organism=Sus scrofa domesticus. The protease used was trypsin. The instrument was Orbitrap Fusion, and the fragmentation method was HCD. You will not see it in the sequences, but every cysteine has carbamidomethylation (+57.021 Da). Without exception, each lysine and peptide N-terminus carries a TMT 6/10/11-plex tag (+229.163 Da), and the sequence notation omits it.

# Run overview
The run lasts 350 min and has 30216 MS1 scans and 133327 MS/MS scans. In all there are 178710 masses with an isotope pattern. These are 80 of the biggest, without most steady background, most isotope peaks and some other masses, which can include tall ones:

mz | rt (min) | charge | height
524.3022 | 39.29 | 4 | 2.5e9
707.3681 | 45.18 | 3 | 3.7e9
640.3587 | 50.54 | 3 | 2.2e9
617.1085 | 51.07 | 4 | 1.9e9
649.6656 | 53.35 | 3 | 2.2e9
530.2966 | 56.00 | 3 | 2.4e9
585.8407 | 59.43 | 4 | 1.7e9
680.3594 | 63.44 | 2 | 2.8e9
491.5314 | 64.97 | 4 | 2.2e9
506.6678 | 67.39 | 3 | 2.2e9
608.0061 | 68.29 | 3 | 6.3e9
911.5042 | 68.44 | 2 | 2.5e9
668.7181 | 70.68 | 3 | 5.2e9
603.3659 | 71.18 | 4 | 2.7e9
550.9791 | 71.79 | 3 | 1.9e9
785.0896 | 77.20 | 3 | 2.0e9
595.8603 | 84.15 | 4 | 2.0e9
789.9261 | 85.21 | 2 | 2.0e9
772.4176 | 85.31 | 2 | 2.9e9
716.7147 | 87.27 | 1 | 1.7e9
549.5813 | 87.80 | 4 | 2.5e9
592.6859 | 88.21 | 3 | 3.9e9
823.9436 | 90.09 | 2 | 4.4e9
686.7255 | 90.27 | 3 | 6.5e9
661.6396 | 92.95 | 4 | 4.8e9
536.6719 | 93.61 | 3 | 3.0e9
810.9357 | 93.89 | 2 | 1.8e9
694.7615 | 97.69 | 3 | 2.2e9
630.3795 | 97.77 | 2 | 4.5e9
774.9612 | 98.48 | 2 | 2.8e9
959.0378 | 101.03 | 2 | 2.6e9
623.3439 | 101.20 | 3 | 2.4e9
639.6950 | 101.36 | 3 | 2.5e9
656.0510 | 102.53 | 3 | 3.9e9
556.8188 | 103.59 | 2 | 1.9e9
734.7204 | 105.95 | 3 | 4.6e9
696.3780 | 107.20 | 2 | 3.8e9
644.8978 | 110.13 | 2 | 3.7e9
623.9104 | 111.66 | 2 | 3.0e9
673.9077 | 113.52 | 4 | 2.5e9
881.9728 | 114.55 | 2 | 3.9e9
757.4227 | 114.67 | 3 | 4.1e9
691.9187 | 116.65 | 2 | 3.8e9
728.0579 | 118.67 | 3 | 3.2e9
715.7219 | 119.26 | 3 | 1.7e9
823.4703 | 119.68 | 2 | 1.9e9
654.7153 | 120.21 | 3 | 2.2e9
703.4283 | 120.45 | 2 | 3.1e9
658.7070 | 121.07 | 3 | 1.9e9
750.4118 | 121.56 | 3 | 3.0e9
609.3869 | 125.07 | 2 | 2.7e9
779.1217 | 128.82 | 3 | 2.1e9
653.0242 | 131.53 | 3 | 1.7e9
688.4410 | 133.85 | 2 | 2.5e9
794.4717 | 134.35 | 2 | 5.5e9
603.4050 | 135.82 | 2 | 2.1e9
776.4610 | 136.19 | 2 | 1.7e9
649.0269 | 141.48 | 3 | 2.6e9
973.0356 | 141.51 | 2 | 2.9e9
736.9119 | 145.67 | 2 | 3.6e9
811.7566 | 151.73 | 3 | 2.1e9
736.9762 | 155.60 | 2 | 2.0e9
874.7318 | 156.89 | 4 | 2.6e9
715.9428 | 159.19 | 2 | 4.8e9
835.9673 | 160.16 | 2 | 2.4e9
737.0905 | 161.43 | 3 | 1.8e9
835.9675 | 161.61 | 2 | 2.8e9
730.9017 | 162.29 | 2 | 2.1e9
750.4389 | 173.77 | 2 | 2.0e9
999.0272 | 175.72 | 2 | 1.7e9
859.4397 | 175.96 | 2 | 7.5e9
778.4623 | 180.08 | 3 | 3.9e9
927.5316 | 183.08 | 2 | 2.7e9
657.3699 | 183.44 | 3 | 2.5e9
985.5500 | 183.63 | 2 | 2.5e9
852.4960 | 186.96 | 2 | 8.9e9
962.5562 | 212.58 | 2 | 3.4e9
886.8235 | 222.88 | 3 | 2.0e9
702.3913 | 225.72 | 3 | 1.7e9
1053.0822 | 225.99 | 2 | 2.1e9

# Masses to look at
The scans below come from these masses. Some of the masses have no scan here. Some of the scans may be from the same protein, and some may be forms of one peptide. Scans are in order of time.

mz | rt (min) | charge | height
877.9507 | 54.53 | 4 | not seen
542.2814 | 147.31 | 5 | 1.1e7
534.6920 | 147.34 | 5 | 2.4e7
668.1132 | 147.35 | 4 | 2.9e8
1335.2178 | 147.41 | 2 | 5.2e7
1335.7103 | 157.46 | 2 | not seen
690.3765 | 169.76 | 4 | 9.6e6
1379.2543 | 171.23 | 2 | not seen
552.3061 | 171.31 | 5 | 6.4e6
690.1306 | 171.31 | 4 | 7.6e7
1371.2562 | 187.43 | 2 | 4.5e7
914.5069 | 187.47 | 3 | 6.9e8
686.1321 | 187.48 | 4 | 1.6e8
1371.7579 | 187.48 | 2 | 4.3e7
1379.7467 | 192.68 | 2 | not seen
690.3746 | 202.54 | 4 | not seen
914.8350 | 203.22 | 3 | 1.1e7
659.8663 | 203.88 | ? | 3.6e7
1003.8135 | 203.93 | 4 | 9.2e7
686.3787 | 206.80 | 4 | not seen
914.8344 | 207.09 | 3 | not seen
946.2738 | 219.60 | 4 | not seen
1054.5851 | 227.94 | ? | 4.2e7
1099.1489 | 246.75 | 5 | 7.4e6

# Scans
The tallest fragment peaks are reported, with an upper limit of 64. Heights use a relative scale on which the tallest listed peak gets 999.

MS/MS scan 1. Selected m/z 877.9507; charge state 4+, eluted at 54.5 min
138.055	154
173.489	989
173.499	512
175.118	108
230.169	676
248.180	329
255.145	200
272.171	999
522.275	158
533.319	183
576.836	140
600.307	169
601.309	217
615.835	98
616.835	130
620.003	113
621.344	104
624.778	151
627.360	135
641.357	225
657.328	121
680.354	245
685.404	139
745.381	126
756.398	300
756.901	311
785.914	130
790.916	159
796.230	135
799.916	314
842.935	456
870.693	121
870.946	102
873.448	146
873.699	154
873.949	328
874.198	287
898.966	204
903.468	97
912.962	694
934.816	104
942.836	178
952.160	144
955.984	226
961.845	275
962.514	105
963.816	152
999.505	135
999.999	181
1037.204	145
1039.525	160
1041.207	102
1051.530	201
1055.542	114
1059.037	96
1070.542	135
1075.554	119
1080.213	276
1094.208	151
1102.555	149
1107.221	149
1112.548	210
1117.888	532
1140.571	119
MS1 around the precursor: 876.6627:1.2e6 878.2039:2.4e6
Fragment matches:
y1	175.118
y2	272.171
y5	657.328
y8(2+)	615.835
y9(2+)	680.354
y12(2+)	842.935
y14(2+)	955.984
y15(2+)	999.505
y23(3+)	1039.525
b2	522.275
b3	621.344
b5(2+)	533.319
b6(2+)	576.836
b7(2+)	641.357
b9(2+)	756.398
b10(2+)	799.916
b12(2+)	912.962
b15(2+)	1075.554
y2-NH3	255.145
b10-H2O(2+)	790.916
prec-H2O(4+)	873.448
prec-NH3(4+)	873.699
whole tag	230.169
b9(2+)+i	756.901
prec-NH3(4+)+i	873.949
prec-NH3(4+)+2i	874.198
y15(2+)+i	999.999
Candidate peptides:
1. YEVSKSETESPEPVEESKEQQEPR - 99%

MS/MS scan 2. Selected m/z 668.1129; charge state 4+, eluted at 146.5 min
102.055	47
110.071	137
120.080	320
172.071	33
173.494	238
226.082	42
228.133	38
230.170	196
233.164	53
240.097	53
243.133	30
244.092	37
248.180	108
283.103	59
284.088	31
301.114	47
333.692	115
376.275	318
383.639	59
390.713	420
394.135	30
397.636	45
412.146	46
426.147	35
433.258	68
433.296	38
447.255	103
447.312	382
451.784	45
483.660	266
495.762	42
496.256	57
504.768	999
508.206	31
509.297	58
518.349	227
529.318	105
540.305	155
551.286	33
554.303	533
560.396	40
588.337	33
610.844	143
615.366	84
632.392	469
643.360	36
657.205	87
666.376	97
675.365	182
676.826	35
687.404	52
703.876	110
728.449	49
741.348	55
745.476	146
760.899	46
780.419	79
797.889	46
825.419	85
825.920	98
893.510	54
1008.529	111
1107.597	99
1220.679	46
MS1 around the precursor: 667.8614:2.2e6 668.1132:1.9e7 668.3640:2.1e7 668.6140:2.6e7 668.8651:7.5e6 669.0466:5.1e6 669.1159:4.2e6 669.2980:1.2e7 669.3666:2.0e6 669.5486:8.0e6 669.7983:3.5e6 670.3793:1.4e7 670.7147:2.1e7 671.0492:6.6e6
Fragment matches:
y1	376.275
y2	447.312
y3	518.349
y4	632.392
y5	745.476
b3	529.318
b4	666.376
b4(2+)	333.692
b5	780.419
b5(2+)	390.713
b6	893.510
b6(2+)	447.255
b7	1008.529
b7(2+)	504.768
b8	1107.597
b8(2+)	554.303
b9	1220.679
b9(2+)	610.844
b10(2+)	675.365
b11(2+)	703.876
b12(2+)	760.899
b13(2+)	825.419
y4-NH3	615.366
y5-NH3	728.449
b7-H2O(2+)	495.762
b7-NH3(2+)	496.256
internal GN	172.071
internal NE-H2O	226.082
internal NI	228.133
internal LE	243.133
internal NE	244.092
internal EGN-H2O	283.103
internal EGN	301.114
immonium E	102.055
immonium H	110.071
immonium F	120.080
whole tag	230.170
b13(2+)+i	825.920
Candidate peptides:
1. LGEHNIDVLEGNEQFINAAK - 99%

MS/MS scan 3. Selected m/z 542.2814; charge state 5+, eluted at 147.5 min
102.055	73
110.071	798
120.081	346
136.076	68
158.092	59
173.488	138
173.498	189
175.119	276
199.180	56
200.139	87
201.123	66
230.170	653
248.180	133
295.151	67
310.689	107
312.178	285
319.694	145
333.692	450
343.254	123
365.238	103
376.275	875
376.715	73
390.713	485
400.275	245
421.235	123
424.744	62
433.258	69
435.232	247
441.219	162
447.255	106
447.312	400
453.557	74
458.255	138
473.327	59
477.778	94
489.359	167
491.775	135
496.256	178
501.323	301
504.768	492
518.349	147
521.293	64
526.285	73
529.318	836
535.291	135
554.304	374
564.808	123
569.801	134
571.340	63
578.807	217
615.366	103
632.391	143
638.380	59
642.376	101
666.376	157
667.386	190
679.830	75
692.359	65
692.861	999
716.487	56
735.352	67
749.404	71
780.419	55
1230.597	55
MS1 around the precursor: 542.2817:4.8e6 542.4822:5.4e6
Relative to scan 2, the neutral mass is about 37.95 Da heavier. The peaks in common include scan 2's b5(2+), b6(2+), b7(2+), b8(2+), y1, y2, y3 and y4.
Fragment matches:
y1	376.275
y2	447.312
y3	518.349
y4	632.391
y10(2+)	679.830
b1	343.254
b2	400.275
b3	529.318
b4	666.376
b4(2+)	333.692
b5	780.419
b5(2+)	390.713
b6(2+)	447.255
b7(2+)	504.768
b8(2+)	554.304
y4-NH3	615.366
y11-H2O(2+)	735.352
b7-NH3(2+)	496.256
a3	501.323
a4	638.380
immonium E	102.055
immonium H	110.071
immonium F	120.081
whole tag	230.170
Candidate peptides:
1. LGEHNIDVLEGNEQFINAAK with a calcium ion in place of two protons (+37.947 Da); the site is not settled - 90%

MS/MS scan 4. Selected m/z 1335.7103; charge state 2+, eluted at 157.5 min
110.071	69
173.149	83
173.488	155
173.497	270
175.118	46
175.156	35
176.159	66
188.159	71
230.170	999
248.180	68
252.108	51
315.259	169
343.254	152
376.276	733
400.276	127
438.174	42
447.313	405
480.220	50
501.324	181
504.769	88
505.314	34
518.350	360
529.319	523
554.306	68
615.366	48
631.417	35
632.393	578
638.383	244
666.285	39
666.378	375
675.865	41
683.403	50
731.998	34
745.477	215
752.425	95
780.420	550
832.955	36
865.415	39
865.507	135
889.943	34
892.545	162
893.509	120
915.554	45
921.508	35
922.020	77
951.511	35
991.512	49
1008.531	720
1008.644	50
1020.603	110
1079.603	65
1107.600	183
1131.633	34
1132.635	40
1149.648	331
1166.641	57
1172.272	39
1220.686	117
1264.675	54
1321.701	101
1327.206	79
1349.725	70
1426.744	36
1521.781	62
Relative to scan 2, this peptide measures about 0.98 Da heavier. Recurring here: scan 2's b7, b8, b9, y1, y2, y3, y4 and y5.
Fragment matches:
y1	376.276
y2	447.313
y3	518.350
y4	632.393
y5	745.477
y6	892.545
y7	1020.603
y8	1149.648
y9	1264.675
y10	1321.701
b1	343.254
b2	400.276
b3	529.319
b4	666.378
b5	780.420
b6	893.509
b7	1008.531
b8	1107.600
b9	1220.686
b10	1349.725
b12	1521.781
b14(2+)	889.943
y4-NH3	615.366
y8-H2O	1131.633
b7-NH3	991.512
a1	315.259
a3	501.324
a4	638.383
a5	752.425
a6	865.507
a8	1079.603
prec-NH3(2+)	1327.206
internal HN	252.108
internal GEHN	438.174
internal HNID	480.220
immonium H	110.071
whole tag	230.170
y8-H2O+i	1132.635
Candidate peptides:
1. LGEHNIDVLEGN[Deamidated]EQFINAAK - 99%

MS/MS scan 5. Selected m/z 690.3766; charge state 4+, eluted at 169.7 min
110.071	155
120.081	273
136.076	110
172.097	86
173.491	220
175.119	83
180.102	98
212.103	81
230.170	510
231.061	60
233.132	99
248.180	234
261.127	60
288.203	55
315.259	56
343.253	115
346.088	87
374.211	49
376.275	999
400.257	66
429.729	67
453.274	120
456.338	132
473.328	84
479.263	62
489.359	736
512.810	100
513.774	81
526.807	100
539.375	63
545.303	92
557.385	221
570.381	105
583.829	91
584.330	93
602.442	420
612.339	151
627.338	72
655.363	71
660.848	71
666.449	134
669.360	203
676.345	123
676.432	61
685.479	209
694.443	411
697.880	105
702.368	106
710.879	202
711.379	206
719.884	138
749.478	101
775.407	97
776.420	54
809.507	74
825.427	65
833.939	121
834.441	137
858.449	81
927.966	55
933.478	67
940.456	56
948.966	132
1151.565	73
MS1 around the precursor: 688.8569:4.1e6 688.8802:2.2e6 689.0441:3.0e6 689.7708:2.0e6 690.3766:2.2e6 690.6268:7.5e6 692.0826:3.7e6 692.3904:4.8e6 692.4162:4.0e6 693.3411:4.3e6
Fragment matches:
y1	376.275
y2	489.359
y3	602.442
y4	749.478
b1	343.253
b2	456.338
b3	557.385
b4	694.443
b6(2+)	453.274
b7(2+)	526.807
b8(2+)	583.829
b9(2+)	612.339
b10(2+)	669.360
b11(2+)	719.884
b12(2+)	776.420
b13(2+)	833.939
b15(2+)	948.966
y4-CH4SO	685.479
b3-H2O	539.375
b4-H2O	676.432
b10-NH3(2+)	660.848
b11-H2O(2+)	710.879
b13-NH3(2+)	825.427
b15-NH3(2+)	940.456
a1	315.259
a4	666.449
internal PN	212.103
internal DN[Deamidated]	231.061
internal IM[Oxidation]-CO	233.132
internal IM[Oxidation]	261.127
internal DN[Deamidated]D	346.088
internal IM[Oxidation]L	374.211
immonium H	110.071
immonium F	120.081
whole tag	230.170
b8(2+)+i	584.330
b11-H2O(2+)+i	711.379
b13(2+)+i	834.441
Candidate peptides:
1. IITHPNFNGNTLDN[Deamidated]DIM[Oxidation]LIK - 95%

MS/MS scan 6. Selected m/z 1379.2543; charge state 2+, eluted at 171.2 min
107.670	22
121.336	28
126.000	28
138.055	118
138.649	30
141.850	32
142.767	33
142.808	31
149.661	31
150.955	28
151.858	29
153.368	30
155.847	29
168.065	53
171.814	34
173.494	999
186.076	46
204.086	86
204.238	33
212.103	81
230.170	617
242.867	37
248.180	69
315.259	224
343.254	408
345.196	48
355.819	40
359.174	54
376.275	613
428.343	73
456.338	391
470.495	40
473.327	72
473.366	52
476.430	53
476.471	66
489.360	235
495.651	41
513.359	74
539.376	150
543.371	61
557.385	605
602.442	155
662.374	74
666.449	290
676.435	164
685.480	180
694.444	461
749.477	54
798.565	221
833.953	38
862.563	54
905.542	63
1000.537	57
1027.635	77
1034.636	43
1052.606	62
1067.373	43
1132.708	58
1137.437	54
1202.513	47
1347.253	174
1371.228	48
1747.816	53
Against scan 5, this peptide measures about 0.98 Da lighter. Shared peaks include that scan's b1, b2, b3, b4, y1, y2, y3 and y4.
Fragment matches:
y1	376.275
y2	489.360
y3	602.442
y4	749.477
y5	862.563
b1	343.254
b2	456.338
b3	557.385
b4	694.444
b6	905.542
b7	1052.606
y4-CH4SO	685.480
y5-CH4SO	798.565
y7-CH4SO	1027.635
b3-H2O	539.376
b4-H2O	676.435
a1	315.259
a2	428.343
a4	666.449
prec-CH4SO(2+)	1347.253
internal PN	212.103
internal PNF	359.174
whole tag	230.170
Candidate peptides:
1. IITHPNFNGNTLDNDIM[Oxidation]LIK - 99%

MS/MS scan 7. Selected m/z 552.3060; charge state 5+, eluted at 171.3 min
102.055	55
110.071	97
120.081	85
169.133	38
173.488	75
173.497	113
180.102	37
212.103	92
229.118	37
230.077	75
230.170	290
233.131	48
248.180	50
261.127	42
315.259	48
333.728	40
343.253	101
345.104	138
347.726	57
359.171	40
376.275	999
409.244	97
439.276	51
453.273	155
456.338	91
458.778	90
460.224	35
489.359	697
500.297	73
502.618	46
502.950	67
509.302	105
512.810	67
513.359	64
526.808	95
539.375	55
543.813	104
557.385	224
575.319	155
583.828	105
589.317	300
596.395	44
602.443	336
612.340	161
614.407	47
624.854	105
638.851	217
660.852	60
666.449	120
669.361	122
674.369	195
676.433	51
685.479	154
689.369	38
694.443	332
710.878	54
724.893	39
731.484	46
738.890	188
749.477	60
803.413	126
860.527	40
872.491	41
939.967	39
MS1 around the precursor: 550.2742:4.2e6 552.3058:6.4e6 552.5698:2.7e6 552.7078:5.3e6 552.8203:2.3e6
Same neutral mass as scan 6, in a different charge state and at about the same time. The peaks in common include scan 6's b1, b2, b3, b4, y1, y2, y3 and y4.
Fragment matches:
y1	376.275
y2	489.359
y3	602.443
y4	749.477
b1	343.253
b2	456.338
b3	557.385
b4	694.443
b4(2+)	347.726
b6(2+)	453.273
b7(2+)	526.808
b8(2+)	583.828
b9(2+)	612.340
b10(2+)	669.361
y4-CH4SO	685.479
b3-H2O	539.375
b4-H2O	676.433
b8-NH3(2+)	575.319
b10-NH3(2+)	660.852
b11-H2O(2+)	710.878
b15-NH3(2+)	939.967
a1	315.259
a4	666.449
internal PN	212.103
internal LD	229.118
internal DN	230.077
internal IM[Oxidation]-CO	233.131
internal IM[Oxidation]	261.127
internal DND	345.104
internal PNF	359.171
immonium H	110.071
immonium F	120.081
whole tag	230.170
Candidate peptides:
1. IITHPNFNGNTLDNDIM[Oxidation]LIK - 99%

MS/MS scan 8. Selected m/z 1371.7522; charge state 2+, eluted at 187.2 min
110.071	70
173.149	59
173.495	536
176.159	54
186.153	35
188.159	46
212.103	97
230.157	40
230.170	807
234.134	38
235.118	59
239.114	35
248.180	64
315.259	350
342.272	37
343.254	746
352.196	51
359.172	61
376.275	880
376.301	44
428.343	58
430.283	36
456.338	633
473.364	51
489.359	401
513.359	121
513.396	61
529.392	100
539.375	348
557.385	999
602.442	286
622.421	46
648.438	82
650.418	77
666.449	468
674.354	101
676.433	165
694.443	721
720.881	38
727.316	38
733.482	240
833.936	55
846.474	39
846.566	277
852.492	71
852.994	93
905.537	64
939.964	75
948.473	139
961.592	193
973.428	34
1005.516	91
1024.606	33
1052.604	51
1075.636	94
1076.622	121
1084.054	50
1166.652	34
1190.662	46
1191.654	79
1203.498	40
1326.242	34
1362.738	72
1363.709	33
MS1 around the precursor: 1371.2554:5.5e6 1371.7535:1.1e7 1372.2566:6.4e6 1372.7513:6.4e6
Fragment matches:
y1	376.275
y2	489.359
y3	602.442
y4	733.482
y5	846.566
y6	961.592
y7	1075.636
y8	1190.662
b1	343.254
b2	456.338
b3	557.385
b4	694.443
b6	905.537
b7	1052.604
b8	1166.652
b13(2+)	833.936
b15(2+)	948.473
y17-H2O(2+)	1084.054
b3-H2O	539.375
b4-H2O	676.433
b15-NH3(2+)	939.964
a1	315.259
a2	428.343
a3	529.392
a4	666.449
a7	1024.606
prec-NH3(2+)	1362.738
internal PN	212.103
internal HP	235.118
internal TH	239.114
internal ITH	352.196
internal PNF	359.172
immonium H	110.071
whole tag	230.170
Candidate peptides:
1. IITHPNFNGNTLDNDIMLIK with an M+1 precursor - 60%
2. IITHPNFNGNTLDN[Deamidated]DIMLIK - 30%
The extra dalton could be deamidation or an isotope peak.

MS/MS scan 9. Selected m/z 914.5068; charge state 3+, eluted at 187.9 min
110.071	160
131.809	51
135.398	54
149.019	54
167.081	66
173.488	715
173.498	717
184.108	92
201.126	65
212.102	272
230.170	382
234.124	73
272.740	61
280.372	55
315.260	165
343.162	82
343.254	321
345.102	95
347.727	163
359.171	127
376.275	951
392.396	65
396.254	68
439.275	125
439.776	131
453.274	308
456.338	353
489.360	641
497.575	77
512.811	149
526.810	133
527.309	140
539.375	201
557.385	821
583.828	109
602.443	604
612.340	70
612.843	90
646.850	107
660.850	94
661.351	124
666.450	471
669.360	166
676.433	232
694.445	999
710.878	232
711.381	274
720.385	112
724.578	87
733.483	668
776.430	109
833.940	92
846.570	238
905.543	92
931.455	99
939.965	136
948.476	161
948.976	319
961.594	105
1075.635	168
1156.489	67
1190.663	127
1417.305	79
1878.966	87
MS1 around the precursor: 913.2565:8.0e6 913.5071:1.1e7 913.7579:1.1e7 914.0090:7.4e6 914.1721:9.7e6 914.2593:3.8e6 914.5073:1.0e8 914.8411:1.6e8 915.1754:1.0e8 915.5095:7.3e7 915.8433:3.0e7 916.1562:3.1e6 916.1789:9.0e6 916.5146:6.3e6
Against scan 7, this peptide measures about 16.00 Da lighter. Shared peaks include that scan's b6(2+), b7(2+), b8(2+), b9(2+), b10(2+), y1, y2 and y3. Shifted by that mass: scan 7's y4 to 733.483.
Fragment matches:
y1	376.275
y2	489.360
y3	602.443
y4	733.483
y5	846.570
y6	961.594
y7	1075.635
y8	1190.663
b1	343.254
b2	456.338
b3	557.385
b4	694.445
b4(2+)	347.727
b5(2+)	396.254
b6	905.543
b6(2+)	453.274
b7(2+)	526.810
b8(2+)	583.828
b9(2+)	612.340
b10(2+)	669.360
b12(2+)	776.430
b13(2+)	833.940
b15(2+)	948.476
b3-H2O	539.375
b4-H2O	676.433
b10-NH3(2+)	660.850
b11-H2O(2+)	710.878
b15-NH3(2+)	939.965
a1	315.260
a4	666.450
internal PN-CO	184.108
internal PN	212.102
internal LDN	343.162
internal DND	345.102
internal PNF	359.171
immonium H	110.071
whole tag	230.170
b7(2+)+i	527.309
b9(2+)+i	612.843
b10-NH3(2+)+i	661.351
b11-H2O(2+)+i	711.381
b15(2+)+i	948.976
Candidate peptides:
1. IITHPNFNGNTLDNDIMLIK - 99%

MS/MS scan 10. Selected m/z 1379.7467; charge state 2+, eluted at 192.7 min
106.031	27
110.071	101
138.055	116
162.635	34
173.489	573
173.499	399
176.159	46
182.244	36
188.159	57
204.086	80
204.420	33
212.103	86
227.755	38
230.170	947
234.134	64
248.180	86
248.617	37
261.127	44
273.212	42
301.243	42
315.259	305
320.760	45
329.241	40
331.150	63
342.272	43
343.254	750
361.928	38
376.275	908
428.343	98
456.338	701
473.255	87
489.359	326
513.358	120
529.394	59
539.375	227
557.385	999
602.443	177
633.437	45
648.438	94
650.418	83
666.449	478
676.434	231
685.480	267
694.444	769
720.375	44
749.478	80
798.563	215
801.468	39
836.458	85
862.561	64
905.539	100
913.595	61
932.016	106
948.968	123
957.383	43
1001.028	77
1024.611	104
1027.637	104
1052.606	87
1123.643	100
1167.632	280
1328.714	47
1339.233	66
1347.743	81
The same neutral mass as scan 5, at another charge, but 23 min later. A modification may sit on another residue here, which would move the fragments between the two sites. Shared peaks include that scan's b2, b3, b4, b15(2+), y1, y2, y3 and y4.
Fragment matches:
y1	376.275
y2	489.359
y3	602.443
y4	749.478
y5	862.561
b1	343.254
b2	456.338
b3	557.385
b4	694.444
b6	905.539
b7	1052.606
b8	1167.632
b11(2+)	720.375
b15(2+)	948.968
y4-CH4SO	685.480
y5-CH4SO	798.563
y6-CH4SO	913.595
y7-CH4SO	1027.637
b3-H2O	539.375
b4-H2O	676.434
a1	315.259
a2	428.343
a3	529.394
a4	666.449
a7	1024.611
prec-CH4SO(2+)	1347.743
internal PN	212.103
internal IM[Oxidation]	261.127
immonium H	110.071
whole tag	230.170
Candidate peptides:
1. IITHPNFN[Deamidated]GNTLDNDIM[Oxidation]LIK - 98%

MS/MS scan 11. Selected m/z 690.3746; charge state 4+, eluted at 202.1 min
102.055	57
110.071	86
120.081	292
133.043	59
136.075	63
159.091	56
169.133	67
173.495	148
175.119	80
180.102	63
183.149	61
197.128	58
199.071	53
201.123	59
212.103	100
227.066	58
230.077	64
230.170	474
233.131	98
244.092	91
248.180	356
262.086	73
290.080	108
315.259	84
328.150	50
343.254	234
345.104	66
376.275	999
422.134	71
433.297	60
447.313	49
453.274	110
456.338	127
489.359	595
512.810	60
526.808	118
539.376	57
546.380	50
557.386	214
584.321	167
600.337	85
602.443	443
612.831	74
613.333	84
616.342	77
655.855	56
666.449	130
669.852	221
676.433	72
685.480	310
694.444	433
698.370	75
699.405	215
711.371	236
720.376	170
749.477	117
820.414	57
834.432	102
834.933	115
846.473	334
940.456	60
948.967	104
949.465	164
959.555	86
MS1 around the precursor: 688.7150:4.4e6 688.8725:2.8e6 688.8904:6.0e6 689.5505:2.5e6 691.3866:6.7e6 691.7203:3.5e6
The same precursor as scan 5, but 32 min later. A modification may sit on another residue here, which would move the fragments between the two sites. Recurring here: scan 5's b4, b6(2+), b7(2+), b15(2+), y1, y2, y3 and y4.
Fragment matches:
y1	376.275
y2	489.359
y3	602.443
y4	749.477
b1	343.254
b2	456.338
b3	557.386
b4	694.444
b6(2+)	453.274
b7(2+)	526.808
b8(2+)	584.321
b9(2+)	612.831
b10(2+)	669.852
b11(2+)	720.376
b13(2+)	834.432
b15(2+)	948.967
y4-CH4SO	685.480
b3-H2O	539.376
b4-H2O	676.433
b11-H2O(2+)	711.371
b15-NH3(2+)	940.456
a1	315.259
a4	666.449
internal PN	212.103
internal DN	230.077
internal DND	345.104
immonium H	110.071
immonium F	120.081
whole tag	230.170
b9(2+)+i	613.333
b13(2+)+i	834.933
b15(2+)+i	949.465
Candidate peptides:
1. IITHPNFN[Deamidated]GNTLDNDIM[Oxidation]LIK - 98%

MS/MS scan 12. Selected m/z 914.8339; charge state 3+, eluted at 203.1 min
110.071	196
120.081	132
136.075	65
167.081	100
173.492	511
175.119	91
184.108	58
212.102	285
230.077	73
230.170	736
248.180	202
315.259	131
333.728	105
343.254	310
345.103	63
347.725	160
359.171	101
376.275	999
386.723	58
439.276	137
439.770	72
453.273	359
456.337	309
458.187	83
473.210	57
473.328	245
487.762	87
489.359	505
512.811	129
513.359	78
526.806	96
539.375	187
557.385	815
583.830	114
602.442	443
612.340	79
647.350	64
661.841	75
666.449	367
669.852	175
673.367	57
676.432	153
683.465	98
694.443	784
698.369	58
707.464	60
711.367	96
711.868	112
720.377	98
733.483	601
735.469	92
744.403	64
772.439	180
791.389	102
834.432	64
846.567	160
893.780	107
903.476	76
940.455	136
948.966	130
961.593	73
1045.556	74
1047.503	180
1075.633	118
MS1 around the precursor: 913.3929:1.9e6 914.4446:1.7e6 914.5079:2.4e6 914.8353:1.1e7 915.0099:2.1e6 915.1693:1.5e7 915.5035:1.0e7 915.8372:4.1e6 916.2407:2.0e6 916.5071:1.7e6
Against scan 9, the neutral mass is about 0.98 Da heavier. The peaks in common include scan 9's b9(2+), y1, y2, y3, y4, y5, y6 and y7. Shifted by that mass, divided by the ion's charge: that scan's b10(2+) to 669.852, b13(2+) to 834.432, b15(2+) to 948.966.
Fragment matches:
y1	376.275
y2	489.359
y3	602.442
y4	733.483
y5	846.567
y6	961.593
y7	1075.633
b1	343.254
b2	456.337
b3	557.385
b4	694.443
b4(2+)	347.725
b6(2+)	453.273
b7(2+)	526.806
b8(2+)	583.830
b9(2+)	612.340
b10(2+)	669.852
b11(2+)	720.377
b13(2+)	834.432
b15(2+)	948.966
b3-H2O	539.375
b4-H2O	676.432
b11-H2O(2+)	711.367
b11-NH3(2+)	711.868
b15-NH3(2+)	940.455
a1	315.259
a4	666.449
internal PN-CO	184.108
internal PN	212.102
internal DN	230.077
internal DND	345.103
internal PNF	359.171
internal LDND	458.187
internal PNFN	473.210
immonium H	110.071
immonium F	120.081
whole tag	230.170
Candidate peptides:
1. IITHPNFNGN[Deamidated]TLDNDIMLIK - 90%
2. IITHPNFN[Deamidated]GNTLDNDIMLIK - 5%
Same sequence; the site is what is uncertain.

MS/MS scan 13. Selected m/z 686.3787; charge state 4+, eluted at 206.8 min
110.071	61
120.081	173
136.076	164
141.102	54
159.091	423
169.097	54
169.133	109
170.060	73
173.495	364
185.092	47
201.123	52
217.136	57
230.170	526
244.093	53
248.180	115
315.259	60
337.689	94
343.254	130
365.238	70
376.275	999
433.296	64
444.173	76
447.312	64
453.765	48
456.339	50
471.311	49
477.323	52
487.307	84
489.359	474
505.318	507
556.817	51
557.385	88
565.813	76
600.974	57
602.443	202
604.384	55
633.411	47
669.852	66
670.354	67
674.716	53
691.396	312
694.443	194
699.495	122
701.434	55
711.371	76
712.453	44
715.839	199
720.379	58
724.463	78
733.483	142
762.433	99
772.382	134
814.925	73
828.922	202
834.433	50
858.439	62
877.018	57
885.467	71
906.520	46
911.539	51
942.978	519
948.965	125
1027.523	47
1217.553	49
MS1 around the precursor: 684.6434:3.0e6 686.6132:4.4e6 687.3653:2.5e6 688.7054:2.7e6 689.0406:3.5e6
Same neutral mass as scan 12, at another charge, but 4 min later. A modification may sit on another residue here, which would move the fragments between the two sites. The peaks in common include that scan's b10(2+), b11(2+), b13(2+), b15(2+), y1, y2, y3 and y4.
Fragment matches:
y1	376.275
y2	489.359
y3	602.443
y4	733.483
b1	343.254
b2	456.339
b3	557.385
b4	694.443
b6	906.520
b6(2+)	453.765
b10(2+)	669.852
b11(2+)	720.379
b13(2+)	834.433
b15(2+)	948.965
b11-H2O(2+)	711.371
a1	315.259
immonium H	110.071
immonium F	120.081
whole tag	230.170
b10(2+)+i	670.354
Candidate peptides:
1. IITHPN[Deamidated]FNGNTLDNDIMLIK - 85%
2. IITHPNFN[Deamidated]GNTLDNDIMLIK - 10%
Same sequence; the site is what is uncertain.

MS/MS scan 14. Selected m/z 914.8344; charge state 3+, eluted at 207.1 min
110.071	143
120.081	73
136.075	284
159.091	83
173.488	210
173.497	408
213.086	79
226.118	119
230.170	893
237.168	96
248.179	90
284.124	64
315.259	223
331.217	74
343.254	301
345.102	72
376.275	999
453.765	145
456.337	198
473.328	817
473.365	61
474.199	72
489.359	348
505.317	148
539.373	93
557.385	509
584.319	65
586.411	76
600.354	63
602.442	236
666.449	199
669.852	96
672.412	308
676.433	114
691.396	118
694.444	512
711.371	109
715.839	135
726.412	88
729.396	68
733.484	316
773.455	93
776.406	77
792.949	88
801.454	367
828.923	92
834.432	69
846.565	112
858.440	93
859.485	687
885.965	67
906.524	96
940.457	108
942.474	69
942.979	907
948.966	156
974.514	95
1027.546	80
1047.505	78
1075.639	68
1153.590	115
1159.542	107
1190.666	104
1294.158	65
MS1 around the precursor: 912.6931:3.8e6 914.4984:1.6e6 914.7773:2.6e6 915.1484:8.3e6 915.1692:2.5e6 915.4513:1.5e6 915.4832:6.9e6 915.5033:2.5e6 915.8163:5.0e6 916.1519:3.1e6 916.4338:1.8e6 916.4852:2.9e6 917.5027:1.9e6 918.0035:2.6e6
Same precursor as scan 12, but 4 min later. A modification may sit on another residue here, which would move the fragments between the two sites. Shared peaks include that scan's b13(2+), b15(2+), y1, y2, y3, y4, y5 and y7.
Fragment matches:
y1	376.275
y2	489.359
y3	602.442
y4	733.484
y5	846.565
y7	1075.639
y8	1190.666
b1	343.254
b2	456.337
b3	557.385
b4	694.444
b6	906.524
b6(2+)	453.765
b8(2+)	584.319
b10(2+)	669.852
b13(2+)	834.432
b15(2+)	948.966
b3-H2O	539.373
b4-H2O	676.433
b11-H2O(2+)	711.371
b15-NH3(2+)	940.457
a1	315.259
a4	666.449
internal PN[Deamidated]	213.086
internal DND	345.102
internal PN[Deamidated]FN	474.199
immonium H	110.071
immonium F	120.081
whole tag	230.170
Candidate peptides:
1. IITHPN[Deamidated]FNGNTLDNDIMLIK - 95%

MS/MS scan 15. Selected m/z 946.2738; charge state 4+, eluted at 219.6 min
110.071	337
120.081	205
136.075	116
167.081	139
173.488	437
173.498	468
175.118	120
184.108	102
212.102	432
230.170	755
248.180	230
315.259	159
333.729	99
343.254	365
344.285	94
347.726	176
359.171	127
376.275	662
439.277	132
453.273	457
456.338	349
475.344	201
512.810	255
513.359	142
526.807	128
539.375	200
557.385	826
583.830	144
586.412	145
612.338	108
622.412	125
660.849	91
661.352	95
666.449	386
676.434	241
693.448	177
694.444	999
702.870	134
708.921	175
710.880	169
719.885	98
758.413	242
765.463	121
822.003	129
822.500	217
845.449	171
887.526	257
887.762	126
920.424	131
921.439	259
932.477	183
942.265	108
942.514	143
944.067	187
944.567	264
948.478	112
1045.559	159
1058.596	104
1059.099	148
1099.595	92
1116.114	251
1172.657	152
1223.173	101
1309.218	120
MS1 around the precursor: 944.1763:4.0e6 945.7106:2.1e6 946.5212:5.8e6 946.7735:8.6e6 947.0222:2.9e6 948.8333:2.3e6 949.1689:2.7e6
Fragment matches: none
Candidate peptides: no peptide assigned

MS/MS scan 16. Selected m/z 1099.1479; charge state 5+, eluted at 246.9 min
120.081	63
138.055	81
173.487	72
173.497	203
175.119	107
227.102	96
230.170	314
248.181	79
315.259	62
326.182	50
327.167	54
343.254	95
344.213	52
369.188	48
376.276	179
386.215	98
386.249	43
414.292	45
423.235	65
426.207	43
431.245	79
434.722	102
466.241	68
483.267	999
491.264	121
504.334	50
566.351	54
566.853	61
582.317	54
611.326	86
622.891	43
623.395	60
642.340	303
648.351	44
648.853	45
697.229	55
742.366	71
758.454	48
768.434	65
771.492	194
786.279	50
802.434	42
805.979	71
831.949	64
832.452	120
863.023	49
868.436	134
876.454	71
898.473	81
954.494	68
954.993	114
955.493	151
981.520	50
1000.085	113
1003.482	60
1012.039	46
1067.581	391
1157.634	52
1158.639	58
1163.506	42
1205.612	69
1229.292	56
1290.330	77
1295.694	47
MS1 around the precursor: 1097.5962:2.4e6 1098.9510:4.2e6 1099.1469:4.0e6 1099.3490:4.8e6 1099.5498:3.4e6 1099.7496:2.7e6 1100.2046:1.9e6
Fragment matches: none
Candidate peptides: no peptide assigned

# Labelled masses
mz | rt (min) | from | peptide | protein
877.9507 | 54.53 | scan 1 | YEVSKSETESPEPVEESKEQQEPR | TMX3
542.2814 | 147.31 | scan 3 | LGEHNIDVLEGNEQFINAAK, carrying a calcium ion in place of two protons (+37.947 Da) at an undetermined site | Trypsin (P00761)
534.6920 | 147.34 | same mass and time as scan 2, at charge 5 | LGEHNIDVLEGNEQFINAAK | Trypsin (P00761)
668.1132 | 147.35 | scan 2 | LGEHNIDVLEGNEQFINAAK | Trypsin (P00761)
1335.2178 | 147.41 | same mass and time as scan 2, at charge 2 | LGEHNIDVLEGNEQFINAAK | Trypsin (P00761)
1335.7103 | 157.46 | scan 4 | LGEHNIDVLEGN[Deamidated]EQFINAAK | Trypsin (P00761)
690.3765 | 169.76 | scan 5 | IITHPNFNGNTLDN[Deamidated]DIM[Oxidation]LIK | Trypsin (P00761)
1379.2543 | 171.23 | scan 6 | IITHPNFNGNTLDNDIM[Oxidation]LIK | Trypsin (P00761)
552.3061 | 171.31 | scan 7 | IITHPNFNGNTLDNDIM[Oxidation]LIK | Trypsin (P00761)
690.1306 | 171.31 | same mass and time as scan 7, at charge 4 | IITHPNFNGNTLDNDIM[Oxidation]LIK | Trypsin (P00761)
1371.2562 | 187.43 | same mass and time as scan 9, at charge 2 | IITHPNFNGNTLDNDIMLIK | Trypsin (P00761)
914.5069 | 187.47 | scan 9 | IITHPNFNGNTLDNDIMLIK | Trypsin (P00761)
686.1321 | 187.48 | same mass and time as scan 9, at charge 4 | IITHPNFNGNTLDNDIMLIK | Trypsin (P00761)
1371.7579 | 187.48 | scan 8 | IITHPNFNGNTLDNDIMLIK with an M+1 precursor (uncertain) | Trypsin (P00761)
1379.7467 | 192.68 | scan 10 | IITHPNFN[Deamidated]GNTLDNDIM[Oxidation]LIK | Trypsin (P00761)
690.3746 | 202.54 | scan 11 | IITHPNFN[Deamidated]GNTLDNDIM[Oxidation]LIK | Trypsin (P00761)
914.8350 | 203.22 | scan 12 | IITHPNFNGN[Deamidated]TLDNDIMLIK (site uncertain) | Trypsin (P00761)
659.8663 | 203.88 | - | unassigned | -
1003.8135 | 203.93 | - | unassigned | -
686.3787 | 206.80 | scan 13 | IITHPN[Deamidated]FNGNTLDNDIMLIK (site uncertain) | Trypsin (P00761)
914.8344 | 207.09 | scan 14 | IITHPN[Deamidated]FNGNTLDNDIMLIK | Trypsin (P00761)
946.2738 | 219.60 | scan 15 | unassigned | -
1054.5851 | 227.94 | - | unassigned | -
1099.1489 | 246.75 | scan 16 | unassigned | -

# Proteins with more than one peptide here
- Scans 2, 3, 4, 5, 6, 7, 8, 9, 10, 11, 12, 13 and 14: 2 peptides of Trypsin (P00761). These scans cover residues 58-97 of its 231 residues.